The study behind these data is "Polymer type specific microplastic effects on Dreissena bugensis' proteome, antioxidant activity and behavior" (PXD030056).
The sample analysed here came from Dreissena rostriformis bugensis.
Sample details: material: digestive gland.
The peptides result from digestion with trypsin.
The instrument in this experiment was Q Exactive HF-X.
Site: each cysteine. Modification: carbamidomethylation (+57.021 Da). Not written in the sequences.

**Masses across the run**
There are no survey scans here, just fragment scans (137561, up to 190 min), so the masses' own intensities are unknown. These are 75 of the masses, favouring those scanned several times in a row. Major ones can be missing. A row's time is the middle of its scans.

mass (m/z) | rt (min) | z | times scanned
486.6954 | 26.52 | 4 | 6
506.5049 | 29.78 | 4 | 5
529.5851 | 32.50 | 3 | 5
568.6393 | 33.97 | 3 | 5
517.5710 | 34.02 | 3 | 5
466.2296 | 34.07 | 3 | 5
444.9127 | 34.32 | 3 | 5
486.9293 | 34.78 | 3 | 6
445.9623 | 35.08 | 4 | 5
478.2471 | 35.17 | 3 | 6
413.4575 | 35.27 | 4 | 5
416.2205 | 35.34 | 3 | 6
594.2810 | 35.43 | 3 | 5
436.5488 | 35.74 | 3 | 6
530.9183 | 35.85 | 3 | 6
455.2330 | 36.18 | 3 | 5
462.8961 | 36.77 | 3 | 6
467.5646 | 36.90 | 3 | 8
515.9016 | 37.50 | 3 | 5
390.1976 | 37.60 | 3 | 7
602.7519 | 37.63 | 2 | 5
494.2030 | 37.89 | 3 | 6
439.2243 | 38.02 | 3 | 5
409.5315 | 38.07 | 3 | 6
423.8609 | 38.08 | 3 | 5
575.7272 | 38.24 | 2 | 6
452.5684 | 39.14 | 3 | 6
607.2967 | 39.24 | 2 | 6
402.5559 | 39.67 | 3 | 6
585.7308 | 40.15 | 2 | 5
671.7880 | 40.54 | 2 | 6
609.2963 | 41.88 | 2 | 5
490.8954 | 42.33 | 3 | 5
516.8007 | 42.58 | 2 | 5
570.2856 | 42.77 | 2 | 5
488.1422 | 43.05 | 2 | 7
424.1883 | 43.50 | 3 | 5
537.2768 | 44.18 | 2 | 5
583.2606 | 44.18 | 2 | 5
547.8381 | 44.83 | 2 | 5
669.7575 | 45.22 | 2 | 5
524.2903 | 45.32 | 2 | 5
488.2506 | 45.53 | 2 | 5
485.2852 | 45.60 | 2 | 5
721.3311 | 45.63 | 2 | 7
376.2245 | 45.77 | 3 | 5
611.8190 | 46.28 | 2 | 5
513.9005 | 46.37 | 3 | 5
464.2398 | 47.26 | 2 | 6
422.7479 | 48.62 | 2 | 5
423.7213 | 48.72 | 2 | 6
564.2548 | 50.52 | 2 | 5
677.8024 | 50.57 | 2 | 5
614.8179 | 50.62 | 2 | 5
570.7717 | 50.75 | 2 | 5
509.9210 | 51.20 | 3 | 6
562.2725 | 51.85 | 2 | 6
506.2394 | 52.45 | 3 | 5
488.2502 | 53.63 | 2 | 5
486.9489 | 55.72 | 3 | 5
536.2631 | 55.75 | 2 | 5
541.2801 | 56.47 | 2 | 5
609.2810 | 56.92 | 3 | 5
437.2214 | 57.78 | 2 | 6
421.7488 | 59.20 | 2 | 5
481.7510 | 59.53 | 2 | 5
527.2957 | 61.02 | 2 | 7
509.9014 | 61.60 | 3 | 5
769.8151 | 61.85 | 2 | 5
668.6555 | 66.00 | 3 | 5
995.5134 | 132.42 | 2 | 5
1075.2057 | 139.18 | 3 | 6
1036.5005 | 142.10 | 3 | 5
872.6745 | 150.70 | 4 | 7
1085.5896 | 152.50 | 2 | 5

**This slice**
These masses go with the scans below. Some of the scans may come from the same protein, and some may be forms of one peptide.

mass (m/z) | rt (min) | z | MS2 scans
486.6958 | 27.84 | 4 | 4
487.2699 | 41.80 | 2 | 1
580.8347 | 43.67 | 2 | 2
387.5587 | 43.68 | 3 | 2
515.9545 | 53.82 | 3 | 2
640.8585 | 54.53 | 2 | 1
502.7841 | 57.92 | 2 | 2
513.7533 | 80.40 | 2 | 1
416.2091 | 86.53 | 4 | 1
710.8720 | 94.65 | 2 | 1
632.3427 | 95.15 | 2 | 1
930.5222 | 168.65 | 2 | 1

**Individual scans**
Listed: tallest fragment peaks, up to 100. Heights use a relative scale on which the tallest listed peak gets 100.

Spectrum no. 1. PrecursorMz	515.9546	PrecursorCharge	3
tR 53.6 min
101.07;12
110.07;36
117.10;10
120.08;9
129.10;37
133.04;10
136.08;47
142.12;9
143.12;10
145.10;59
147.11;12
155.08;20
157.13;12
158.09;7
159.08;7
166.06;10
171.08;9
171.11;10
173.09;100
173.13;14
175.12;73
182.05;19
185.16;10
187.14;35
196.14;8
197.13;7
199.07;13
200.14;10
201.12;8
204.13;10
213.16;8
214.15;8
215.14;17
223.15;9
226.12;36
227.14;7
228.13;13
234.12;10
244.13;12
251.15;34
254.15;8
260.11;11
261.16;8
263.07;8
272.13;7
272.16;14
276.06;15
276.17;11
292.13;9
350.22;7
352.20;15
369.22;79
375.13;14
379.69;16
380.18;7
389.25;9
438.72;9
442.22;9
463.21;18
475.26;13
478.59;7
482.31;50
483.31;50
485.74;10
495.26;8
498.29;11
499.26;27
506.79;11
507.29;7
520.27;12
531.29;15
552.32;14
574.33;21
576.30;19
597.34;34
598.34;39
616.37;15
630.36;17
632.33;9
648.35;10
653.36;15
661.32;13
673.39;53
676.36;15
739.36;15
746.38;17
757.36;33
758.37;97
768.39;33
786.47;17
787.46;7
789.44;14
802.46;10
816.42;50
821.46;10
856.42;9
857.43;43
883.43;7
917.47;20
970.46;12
Proposed sequence: LHVLLSHNNIETR, probability 90%
What each peak is:
mz,ion
175.12,y1
276.17,y2
632.33,y5
746.38,y6
883.43,y7
442.22,y7^2
970.46,y8
485.74,y8^2
648.35,y11^2
251.15,b2
350.22,b3
158.09,y1-NH3
223.15,a2
110.07,imm. H
Looks chimeric with: TAVCDIPPR, 2+, precursor 514.76. Ions: b2 173.09, y3 369.22, y4 482.31, y5 597.34, y6 757.36

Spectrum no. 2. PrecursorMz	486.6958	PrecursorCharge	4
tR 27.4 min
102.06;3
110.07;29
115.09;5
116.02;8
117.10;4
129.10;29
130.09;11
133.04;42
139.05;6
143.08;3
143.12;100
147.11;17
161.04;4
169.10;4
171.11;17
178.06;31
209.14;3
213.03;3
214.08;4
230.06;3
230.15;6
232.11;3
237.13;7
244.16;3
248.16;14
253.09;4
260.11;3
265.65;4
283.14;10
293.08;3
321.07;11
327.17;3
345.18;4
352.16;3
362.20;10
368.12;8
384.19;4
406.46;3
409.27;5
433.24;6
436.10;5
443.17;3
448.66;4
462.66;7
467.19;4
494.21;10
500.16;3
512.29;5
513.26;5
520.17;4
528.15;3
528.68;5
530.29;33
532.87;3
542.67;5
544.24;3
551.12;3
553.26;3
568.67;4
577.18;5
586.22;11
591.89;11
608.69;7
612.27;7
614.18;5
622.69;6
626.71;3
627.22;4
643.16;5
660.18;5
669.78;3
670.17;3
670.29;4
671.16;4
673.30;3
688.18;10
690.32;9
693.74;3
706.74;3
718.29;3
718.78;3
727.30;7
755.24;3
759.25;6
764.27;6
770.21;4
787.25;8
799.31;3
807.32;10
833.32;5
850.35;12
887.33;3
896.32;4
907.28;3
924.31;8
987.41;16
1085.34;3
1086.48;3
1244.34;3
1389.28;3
Proposed sequence: no peptide assigned

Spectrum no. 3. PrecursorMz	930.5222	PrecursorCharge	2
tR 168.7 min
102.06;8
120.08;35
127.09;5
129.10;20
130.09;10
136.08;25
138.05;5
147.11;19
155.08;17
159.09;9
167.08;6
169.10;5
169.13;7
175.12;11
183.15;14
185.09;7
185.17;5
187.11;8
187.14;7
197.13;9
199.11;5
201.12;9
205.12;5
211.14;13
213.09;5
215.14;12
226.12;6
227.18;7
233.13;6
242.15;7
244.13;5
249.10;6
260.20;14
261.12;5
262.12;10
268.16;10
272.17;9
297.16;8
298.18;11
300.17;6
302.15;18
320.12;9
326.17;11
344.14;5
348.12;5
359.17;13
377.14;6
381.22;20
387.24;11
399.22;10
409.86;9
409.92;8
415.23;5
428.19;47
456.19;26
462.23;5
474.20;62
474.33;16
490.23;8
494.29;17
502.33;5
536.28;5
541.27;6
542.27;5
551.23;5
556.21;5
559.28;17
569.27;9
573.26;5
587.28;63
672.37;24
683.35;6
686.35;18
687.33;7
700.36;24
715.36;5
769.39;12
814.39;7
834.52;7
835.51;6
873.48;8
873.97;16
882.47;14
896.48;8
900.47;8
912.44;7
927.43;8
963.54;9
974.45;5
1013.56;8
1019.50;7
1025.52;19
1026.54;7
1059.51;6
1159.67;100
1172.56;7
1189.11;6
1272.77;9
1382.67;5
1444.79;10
Proposed sequence: IPGFGDIPVEFNVTLLK with an M+1 precursor, probability 99%
What each peak is:
mz,ion
147.11,y1
260.20,y2
474.33,y4
834.52,y7
963.54,y8
1159.67,y10
1272.77,y11
1444.79,y13
873.48,y16^2
211.14,b2
268.16,b3
415.23,b4
587.28,b6
700.36,b7
896.48,b9
1025.52,b10
129.10,y1-H2O
130.09,y1-NH3
569.27,b6-H2O
183.15,a2
387.24,a4
559.28,a6
672.37,a7
262.12,int GFG
302.15,int PGF
320.12,int FGD
326.17,int DIP
359.17,int PGFG
377.14,int GFGD
462.23,int FNVT
474.20,int PGFGD
490.23,int VEFN
686.35,int PVEFNV
102.06,imm. E
120.08,imm. F

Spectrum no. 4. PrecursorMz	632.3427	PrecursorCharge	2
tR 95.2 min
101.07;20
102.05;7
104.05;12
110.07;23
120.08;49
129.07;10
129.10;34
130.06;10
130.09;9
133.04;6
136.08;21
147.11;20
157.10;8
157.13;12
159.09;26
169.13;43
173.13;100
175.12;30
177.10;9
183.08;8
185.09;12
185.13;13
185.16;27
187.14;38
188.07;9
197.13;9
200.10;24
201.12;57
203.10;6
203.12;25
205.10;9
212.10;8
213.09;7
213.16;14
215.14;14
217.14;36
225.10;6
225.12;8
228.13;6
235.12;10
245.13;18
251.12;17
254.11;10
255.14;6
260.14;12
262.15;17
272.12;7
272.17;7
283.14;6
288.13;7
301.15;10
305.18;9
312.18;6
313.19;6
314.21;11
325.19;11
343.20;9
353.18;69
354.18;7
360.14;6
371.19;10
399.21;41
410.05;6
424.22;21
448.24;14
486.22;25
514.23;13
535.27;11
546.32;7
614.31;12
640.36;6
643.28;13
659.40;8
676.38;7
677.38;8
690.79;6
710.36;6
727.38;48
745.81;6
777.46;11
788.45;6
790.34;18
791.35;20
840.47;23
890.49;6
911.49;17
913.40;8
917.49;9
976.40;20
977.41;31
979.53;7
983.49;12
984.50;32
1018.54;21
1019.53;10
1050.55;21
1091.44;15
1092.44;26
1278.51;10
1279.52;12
Proposed sequence: (-17.03)-QIQAISNTLHR, probability 99%
What each peak is:
mz,ion
175.12,y1
312.18,y2
640.36,y5
727.38,y6
840.47,y7
225.12,b2
353.18,b3
424.22,b4
710.36,y6-NH3
197.13,a2
325.19,a3
101.07,imm. Q
110.07,imm. H

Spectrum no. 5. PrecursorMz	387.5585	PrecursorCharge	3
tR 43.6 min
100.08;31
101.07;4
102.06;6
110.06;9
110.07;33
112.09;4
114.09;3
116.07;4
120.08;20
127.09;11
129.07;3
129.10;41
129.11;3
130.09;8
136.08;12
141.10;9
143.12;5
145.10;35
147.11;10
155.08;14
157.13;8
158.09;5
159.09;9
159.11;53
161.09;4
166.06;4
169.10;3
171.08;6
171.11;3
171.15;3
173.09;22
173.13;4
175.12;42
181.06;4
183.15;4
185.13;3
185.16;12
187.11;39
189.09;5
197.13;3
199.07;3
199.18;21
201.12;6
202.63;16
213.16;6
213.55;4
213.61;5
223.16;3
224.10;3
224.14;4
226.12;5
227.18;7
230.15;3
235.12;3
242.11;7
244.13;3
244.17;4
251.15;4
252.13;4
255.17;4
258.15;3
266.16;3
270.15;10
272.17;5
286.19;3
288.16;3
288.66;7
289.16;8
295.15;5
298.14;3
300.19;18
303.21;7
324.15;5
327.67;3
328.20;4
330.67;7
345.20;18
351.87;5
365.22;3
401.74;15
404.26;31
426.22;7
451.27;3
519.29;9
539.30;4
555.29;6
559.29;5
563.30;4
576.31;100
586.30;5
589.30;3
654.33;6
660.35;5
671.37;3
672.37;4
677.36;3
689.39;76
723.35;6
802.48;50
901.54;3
Proposed sequence: ATSVLLGDTKR, probability 99%
What each peak is:
mz,ion
175.12,y1
303.21,y2
404.26,y3
202.63,y3^2
519.29,y4
576.31,y5
288.66,y5^2
689.39,y6
345.20,y6^2
802.48,y7
401.74,y7^2
901.54,y8
451.27,y8^2
173.09,b2
158.09,y1-NH3
286.19,y2-NH3
672.37,y6-NH3
155.08,b2-H2O
242.11,b3-H2O
145.10,a2
143.12,int LG-CO
159.11,int SV-CO
161.09,int TS-CO
169.10,int SV-H2O
171.08,int TS-H2O
171.11,int LG
185.16,int VL-CO
187.11,int SV
189.09,int TS
199.18,int LL-CO
213.16,int VL
227.18,int LL
230.15,int TK
270.15,int TSV-H2O
288.16,int TSV
300.19,int SVL
112.09,imm. R-NH3
129.11,imm. R

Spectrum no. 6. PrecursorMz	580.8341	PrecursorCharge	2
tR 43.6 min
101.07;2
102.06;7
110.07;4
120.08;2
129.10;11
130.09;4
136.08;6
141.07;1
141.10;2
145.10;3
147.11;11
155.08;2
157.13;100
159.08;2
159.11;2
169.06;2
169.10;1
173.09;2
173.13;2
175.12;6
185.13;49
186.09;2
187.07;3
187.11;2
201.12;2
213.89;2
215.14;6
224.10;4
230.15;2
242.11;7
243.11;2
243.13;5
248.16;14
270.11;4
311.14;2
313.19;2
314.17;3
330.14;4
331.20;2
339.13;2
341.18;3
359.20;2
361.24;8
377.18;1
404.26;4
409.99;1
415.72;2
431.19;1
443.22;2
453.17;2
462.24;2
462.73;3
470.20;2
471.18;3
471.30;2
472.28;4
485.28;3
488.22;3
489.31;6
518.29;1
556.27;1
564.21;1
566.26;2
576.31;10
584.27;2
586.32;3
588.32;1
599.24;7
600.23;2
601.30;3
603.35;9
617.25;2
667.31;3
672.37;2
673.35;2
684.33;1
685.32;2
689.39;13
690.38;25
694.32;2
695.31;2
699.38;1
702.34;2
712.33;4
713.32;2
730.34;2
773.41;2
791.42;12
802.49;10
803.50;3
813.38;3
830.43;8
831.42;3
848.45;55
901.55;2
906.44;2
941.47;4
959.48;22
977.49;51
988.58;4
Same neutral mass as scan 5, at another charge and at about the same time. Recurring here: scan 5's b2, y1, y3, y5, y6, y7 and y8.
Proposed sequence: ATSVLLGDTKR, probability 90%
What each peak is:
mz,ion
175.12,y1
404.26,y3
576.31,y5
689.39,y6
802.49,y7
901.55,y8
988.58,y9
173.09,b2
359.20,b4
472.28,b5
672.37,y6-NH3
155.08,b2-H2O
242.11,b3-H2O
341.18,b4-H2O
145.10,a2
331.20,a4

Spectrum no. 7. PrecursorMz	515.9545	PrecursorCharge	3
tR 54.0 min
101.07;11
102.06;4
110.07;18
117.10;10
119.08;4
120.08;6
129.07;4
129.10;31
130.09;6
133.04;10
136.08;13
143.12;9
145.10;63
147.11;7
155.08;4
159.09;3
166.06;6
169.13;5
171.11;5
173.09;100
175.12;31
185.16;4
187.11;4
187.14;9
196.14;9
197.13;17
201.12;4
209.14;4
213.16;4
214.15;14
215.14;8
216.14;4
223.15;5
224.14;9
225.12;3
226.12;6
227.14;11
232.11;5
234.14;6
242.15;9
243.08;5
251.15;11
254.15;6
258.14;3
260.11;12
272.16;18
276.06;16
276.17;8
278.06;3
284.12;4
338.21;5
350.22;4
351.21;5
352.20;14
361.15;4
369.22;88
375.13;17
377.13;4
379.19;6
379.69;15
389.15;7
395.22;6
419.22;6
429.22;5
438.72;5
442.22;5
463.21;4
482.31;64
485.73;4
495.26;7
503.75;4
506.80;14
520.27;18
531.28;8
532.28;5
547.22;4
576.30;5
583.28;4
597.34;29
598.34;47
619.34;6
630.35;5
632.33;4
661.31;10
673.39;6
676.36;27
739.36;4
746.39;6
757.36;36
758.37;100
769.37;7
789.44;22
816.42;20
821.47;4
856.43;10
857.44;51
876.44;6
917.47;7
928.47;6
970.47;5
Same precursor as scan 1 and at about the same time. Recurring here: scan 1's b3, y1, y2, y5, y6, y7^2, y8 and y8^2.
Proposed sequence: LHVLLSHNNIETR, probability 90%
What each peak is:
mz,ion
175.12,y1
276.17,y2
632.33,y5
746.39,y6
442.22,y7^2
970.47,y8
485.73,y8^2
251.15,b2
350.22,b3
223.15,a2
102.06,imm. E
110.07,imm. H
Looks chimeric with: TAVCDIPPR, 2+, precursor 514.76. Ions: b2 173.09, y3 369.22, y4 482.31, b5 547.22, y5 597.34, y6 757.36, y7 856.43

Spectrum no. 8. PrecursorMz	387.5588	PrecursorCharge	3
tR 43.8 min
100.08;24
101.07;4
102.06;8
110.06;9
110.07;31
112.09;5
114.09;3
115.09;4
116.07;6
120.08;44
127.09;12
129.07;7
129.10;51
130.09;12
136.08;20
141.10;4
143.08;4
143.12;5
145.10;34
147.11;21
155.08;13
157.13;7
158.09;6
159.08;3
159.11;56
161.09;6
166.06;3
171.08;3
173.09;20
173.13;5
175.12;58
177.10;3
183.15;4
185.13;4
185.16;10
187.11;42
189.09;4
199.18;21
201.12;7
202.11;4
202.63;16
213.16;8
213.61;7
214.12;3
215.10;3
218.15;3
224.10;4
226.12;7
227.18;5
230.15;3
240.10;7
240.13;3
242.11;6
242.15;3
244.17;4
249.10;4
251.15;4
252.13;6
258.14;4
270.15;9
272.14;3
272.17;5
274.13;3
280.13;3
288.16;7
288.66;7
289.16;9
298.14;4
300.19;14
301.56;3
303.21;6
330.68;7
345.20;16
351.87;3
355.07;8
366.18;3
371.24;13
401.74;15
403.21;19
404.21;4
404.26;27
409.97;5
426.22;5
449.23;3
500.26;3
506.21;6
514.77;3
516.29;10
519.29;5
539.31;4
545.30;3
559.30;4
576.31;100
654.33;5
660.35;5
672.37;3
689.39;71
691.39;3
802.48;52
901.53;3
Same precursor as scan 5 and at about the same time. Shared peaks include that scan's y3^2, y4, y5, y5^2, y6, y6^2, y7 and y7^2.
Proposed sequence: ATSVLLGDTKR, probability 99%
What each peak is:
mz,ion
175.12,y1
303.21,y2
404.26,y3
202.63,y3^2
519.29,y4
576.31,y5
288.66,y5^2
689.39,y6
345.20,y6^2
802.48,y7
401.74,y7^2
173.09,b2
158.09,y1-NH3
672.37,y6-NH3
155.08,b2-H2O
242.11,b3-H2O
145.10,a2
270.15,int TSV-H2O
288.16,int TSV
300.19,int SVL
112.09,imm. R-NH3

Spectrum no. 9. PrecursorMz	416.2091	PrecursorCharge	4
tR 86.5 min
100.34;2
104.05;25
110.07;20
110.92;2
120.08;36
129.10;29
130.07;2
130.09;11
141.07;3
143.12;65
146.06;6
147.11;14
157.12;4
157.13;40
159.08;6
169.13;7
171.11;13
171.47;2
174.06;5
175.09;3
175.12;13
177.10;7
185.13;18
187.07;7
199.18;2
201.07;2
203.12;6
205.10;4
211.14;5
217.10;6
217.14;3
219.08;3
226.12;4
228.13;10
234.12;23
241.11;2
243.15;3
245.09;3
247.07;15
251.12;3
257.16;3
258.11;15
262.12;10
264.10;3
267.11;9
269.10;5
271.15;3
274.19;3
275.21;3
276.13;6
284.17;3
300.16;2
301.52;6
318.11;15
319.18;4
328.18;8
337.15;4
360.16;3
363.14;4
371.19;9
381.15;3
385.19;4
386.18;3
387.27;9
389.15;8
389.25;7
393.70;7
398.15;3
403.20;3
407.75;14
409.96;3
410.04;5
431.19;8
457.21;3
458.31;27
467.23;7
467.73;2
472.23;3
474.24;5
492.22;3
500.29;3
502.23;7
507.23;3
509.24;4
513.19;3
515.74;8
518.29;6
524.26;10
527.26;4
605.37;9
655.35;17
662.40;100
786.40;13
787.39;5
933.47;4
Proposed sequence: no peptide assigned

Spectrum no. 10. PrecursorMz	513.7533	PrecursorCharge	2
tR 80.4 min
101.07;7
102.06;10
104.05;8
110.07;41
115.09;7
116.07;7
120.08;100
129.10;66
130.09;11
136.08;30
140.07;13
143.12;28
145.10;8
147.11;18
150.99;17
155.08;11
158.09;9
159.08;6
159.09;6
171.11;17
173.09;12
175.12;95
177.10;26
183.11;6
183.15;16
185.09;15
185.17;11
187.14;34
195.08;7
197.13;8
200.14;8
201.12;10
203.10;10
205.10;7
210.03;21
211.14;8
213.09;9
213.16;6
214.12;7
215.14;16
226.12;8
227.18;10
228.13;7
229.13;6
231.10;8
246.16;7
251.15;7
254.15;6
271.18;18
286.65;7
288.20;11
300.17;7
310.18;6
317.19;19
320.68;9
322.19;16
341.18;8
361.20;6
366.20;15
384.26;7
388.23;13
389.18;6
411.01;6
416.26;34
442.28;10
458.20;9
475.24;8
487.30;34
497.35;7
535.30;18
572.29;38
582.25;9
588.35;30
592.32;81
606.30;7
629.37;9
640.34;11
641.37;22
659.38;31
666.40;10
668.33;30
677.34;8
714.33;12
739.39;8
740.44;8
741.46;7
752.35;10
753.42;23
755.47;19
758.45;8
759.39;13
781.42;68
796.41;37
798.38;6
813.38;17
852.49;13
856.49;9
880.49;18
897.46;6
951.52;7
Proposed sequence: ETGFGFNVR, probability 99%
What each peak is:
mz,ion
175.12,y1
388.23,y3
535.30,y4
592.32,y5
739.39,y6
796.41,y7
897.46,y8
231.10,b2
158.09,y1-NH3
213.09,b2-H2O
102.06,a1
203.10,a2
120.08,imm. F

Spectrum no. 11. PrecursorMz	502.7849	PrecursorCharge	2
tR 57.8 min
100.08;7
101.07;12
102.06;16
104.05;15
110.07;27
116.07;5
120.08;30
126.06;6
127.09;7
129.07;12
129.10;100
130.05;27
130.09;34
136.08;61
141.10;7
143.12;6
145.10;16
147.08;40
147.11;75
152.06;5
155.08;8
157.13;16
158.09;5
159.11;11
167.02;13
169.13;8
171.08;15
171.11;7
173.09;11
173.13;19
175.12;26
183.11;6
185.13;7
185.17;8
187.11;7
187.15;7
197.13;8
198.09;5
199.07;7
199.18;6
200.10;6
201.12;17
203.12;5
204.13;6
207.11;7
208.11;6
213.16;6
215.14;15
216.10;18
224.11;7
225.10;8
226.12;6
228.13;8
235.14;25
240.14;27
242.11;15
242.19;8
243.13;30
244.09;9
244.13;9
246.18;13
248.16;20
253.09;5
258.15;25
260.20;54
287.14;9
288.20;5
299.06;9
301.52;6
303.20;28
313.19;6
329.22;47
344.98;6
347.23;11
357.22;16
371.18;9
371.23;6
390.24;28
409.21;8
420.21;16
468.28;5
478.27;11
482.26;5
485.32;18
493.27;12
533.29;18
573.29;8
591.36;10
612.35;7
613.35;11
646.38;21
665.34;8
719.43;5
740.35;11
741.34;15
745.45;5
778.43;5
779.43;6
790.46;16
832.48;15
Relative to scan 6, the neutral mass is about 156.10 Da lighter. The peaks in common include that scan's b2. Shifted by that mass: that scan's y3 to 248.16 (y2 here), y5 to 420.21 (y4 here), y6 to 533.29 (y5 here), y7 to 646.38 (y6 here), y8 to 745.45 (y7 here).
Proposed sequence: ATSVLLGDTK, probability 99%
What each peak is:
mz,ion
147.11,y1
248.16,y2
420.21,y4
533.29,y5
646.38,y6
745.45,y7
832.48,y8
173.09,b2
129.10,y1-H2O
130.09,y1-NH3
258.15,y5-H2O^2
155.08,b2-H2O
242.11,b3-H2O
145.10,a2

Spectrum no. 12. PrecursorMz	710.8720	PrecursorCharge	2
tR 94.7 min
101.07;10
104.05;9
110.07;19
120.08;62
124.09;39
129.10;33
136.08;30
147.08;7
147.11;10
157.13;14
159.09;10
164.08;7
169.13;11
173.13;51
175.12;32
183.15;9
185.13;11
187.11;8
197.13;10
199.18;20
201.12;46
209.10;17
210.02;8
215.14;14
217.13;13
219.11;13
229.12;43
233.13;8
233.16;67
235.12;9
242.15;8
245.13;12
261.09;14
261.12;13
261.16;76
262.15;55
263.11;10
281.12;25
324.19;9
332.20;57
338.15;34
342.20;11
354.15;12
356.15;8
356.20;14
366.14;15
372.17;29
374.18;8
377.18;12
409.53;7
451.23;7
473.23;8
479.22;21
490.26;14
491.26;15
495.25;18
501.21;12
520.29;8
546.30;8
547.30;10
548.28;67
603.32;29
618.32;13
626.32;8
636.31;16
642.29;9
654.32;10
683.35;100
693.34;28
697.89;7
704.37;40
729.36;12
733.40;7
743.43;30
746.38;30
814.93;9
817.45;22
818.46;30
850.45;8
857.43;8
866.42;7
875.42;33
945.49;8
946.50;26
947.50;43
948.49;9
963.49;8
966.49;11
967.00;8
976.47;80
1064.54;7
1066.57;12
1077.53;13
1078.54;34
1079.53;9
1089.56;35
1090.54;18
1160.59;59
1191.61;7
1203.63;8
Proposed sequence: LFALTEQQLDSR, probability 99%
What each peak is:
mz,ion
175.12,y1
262.15,y2
377.18,y3
490.26,y4
618.32,y5
746.38,y6
875.42,y7
976.47,y8
1089.56,y9
1160.59,y10
261.16,b2
332.20,b3
473.23,y4-NH3
729.36,y6-NH3
233.16,a2
101.07,imm. Q
120.08,imm. F

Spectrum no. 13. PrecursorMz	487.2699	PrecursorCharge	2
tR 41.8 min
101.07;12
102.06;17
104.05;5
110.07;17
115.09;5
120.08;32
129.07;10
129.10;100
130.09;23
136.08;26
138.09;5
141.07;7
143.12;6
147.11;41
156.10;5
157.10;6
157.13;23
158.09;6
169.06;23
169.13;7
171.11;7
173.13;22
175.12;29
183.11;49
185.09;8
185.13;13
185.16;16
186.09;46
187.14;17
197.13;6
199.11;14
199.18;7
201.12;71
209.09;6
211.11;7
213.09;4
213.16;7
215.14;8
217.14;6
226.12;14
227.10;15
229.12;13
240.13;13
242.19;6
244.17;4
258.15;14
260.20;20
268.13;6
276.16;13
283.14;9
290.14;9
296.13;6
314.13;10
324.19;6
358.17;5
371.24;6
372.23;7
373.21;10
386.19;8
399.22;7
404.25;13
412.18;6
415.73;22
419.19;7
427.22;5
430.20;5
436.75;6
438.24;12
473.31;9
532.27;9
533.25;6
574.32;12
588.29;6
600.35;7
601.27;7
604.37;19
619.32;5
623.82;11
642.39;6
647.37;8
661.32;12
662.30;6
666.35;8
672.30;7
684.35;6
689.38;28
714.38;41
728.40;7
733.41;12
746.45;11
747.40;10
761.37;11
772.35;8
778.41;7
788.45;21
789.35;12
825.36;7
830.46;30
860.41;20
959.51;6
Proposed sequence: GQVSEGGVLK, probability 90%
What each peak is:
mz,ion
147.11,y1
260.20,y2
689.38,y7
788.45,y8
186.09,b2
129.10,y1-H2O
130.09,y1-NH3
242.19,y2-H2O
169.06,b2-NH3
268.13,b3-NH3
158.09,a2
101.07,imm. Q
102.06,imm. E

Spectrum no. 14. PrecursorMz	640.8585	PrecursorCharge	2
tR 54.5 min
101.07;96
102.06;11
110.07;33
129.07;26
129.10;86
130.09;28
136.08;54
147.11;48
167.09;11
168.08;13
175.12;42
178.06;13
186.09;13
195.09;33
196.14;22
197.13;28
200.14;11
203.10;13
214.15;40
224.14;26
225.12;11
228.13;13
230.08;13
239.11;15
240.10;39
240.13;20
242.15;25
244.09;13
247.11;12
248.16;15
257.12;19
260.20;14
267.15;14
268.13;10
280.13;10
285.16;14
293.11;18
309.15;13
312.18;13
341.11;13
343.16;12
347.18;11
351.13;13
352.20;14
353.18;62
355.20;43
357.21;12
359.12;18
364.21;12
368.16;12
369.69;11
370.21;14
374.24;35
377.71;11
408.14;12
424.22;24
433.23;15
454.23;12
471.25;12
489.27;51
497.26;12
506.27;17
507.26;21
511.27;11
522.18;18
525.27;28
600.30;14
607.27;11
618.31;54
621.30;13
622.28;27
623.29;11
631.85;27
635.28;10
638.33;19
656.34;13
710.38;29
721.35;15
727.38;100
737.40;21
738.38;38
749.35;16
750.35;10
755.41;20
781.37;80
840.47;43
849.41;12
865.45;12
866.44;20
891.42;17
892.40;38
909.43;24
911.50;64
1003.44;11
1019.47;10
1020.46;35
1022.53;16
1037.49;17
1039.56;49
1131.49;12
Relative to scan 4, this peptide measures about 17.03 Da heavier. Shared peaks include that scan's y1, y2, y6 and y7. Moved by the same mass: that scan's b2 to 242.15, b3 to 370.21.
Proposed sequence: QIQAISNTLHR, probability 99%
What each peak is:
mz,ion
175.12,y1
312.18,y2
727.38,y6
840.47,y7
911.50,y8
1039.56,y9
242.15,b2
370.21,b3
755.41,b7
1022.53,y9-NH3
224.14,b2-H2O
225.12,b2-NH3
352.20,b3-H2O
353.18,b3-NH3
424.22,b4-NH3
737.40,b7-H2O
738.38,b7-NH3
101.07,a1
214.15,a2
631.85,precursor-H2O^2
110.07,imm. H
Looks chimeric with: QGVKENVQQQYEDNIK, 3+, precursor 640.65. Ions: y1 147.11, b2 186.09, y2 260.20, b3 285.16, y3 374.24, y4 489.27, y5 618.31, b6 656.34, y6 781.37, y7 909.43, y8 1037.49

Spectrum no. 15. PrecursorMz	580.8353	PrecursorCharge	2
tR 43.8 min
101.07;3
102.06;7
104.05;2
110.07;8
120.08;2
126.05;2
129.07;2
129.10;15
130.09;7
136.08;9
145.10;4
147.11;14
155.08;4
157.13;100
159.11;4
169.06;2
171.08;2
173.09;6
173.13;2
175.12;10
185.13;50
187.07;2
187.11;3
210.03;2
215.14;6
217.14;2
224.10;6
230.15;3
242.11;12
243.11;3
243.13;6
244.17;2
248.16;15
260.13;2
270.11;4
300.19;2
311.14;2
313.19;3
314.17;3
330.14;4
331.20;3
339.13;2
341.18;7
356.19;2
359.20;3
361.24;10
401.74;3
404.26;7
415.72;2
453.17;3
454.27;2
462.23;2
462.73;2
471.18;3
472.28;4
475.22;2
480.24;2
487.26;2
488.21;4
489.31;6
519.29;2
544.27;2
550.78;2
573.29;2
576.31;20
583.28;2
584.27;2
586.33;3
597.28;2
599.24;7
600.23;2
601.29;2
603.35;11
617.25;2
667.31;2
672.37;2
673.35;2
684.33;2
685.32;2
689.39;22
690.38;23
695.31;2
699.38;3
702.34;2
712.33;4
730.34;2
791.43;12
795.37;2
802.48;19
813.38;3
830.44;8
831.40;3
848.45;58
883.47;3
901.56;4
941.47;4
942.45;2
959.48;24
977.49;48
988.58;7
Same neutral mass as scan 8, in a different charge state and at about the same time. Recurring here: scan 8's b2, y1, y3, y4, y5, y6, y7 and y7^2.
Proposed sequence: ATSVLLGDTKR, probability 99%
What each peak is:
mz,ion
175.12,y1
404.26,y3
519.29,y4
576.31,y5
689.39,y6
802.48,y7
401.74,y7^2
901.56,y8
988.58,y9
173.09,b2
260.13,b3
359.20,b4
472.28,b5
672.37,y6-NH3
155.08,b2-H2O
242.11,b3-H2O
341.18,b4-H2O
454.27,b5-H2O
145.10,a2
331.20,a4

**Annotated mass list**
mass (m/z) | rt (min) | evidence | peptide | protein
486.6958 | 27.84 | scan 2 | not assigned | -
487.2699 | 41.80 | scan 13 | GQVSEGGVLK | Sorting nexin-27 (A0A9D4KD14)
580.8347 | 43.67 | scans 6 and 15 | ATSVLLGDTKR | Laminin G domain-containing protein (A0A9D4F417)
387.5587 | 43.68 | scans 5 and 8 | ATSVLLGDTKR | Laminin G domain-containing protein (A0A9D4F417)
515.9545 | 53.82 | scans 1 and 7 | LHVLLSHNNIETR | Laminin G domain-containing protein (A0A9D4F417)
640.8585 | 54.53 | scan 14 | QIQAISNTLHR | Laminin G domain-containing protein (A0A9D4F417)
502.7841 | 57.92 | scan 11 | ATSVLLGDTK | Laminin G domain-containing protein (A0A9D4F417)
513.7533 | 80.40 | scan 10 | ETGFGFNVR | Sorting nexin-27 (A0A9D4KD14)
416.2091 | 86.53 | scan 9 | not assigned | -
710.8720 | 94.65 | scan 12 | LFALTEQQLDSR | Sorting nexin-27 (A0A9D4KD14)
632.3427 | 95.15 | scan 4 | (-17.03)-QIQAISNTLHR | Laminin G domain-containing protein (A0A9D4F417)
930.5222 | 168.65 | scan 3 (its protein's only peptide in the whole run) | IPGFGDIPVEFNVTLLK with an M+1 precursor | Xanthine dehydrogenase (A0A9D4R8N5) (rests on one peptide)

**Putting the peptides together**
- Scans 1, 4, 5, 6, 7, 8, 11, 14 and 15: 4 peptides of Laminin G domain-containing protein (DPMN_167872, A0A9D4F417, Dreissena polymorpha). These scans cover residues 918-928, 1438-1448 and 1540-1552 of its 1692 residues.
- Scans 10, 12 and 13: 3 peptides of Sorting nexin-27 (DPMN_110973, A0A9D4KD14, Dreissena polymorpha). These scans cover residues 30-48 and 204-215 of its 511 residues.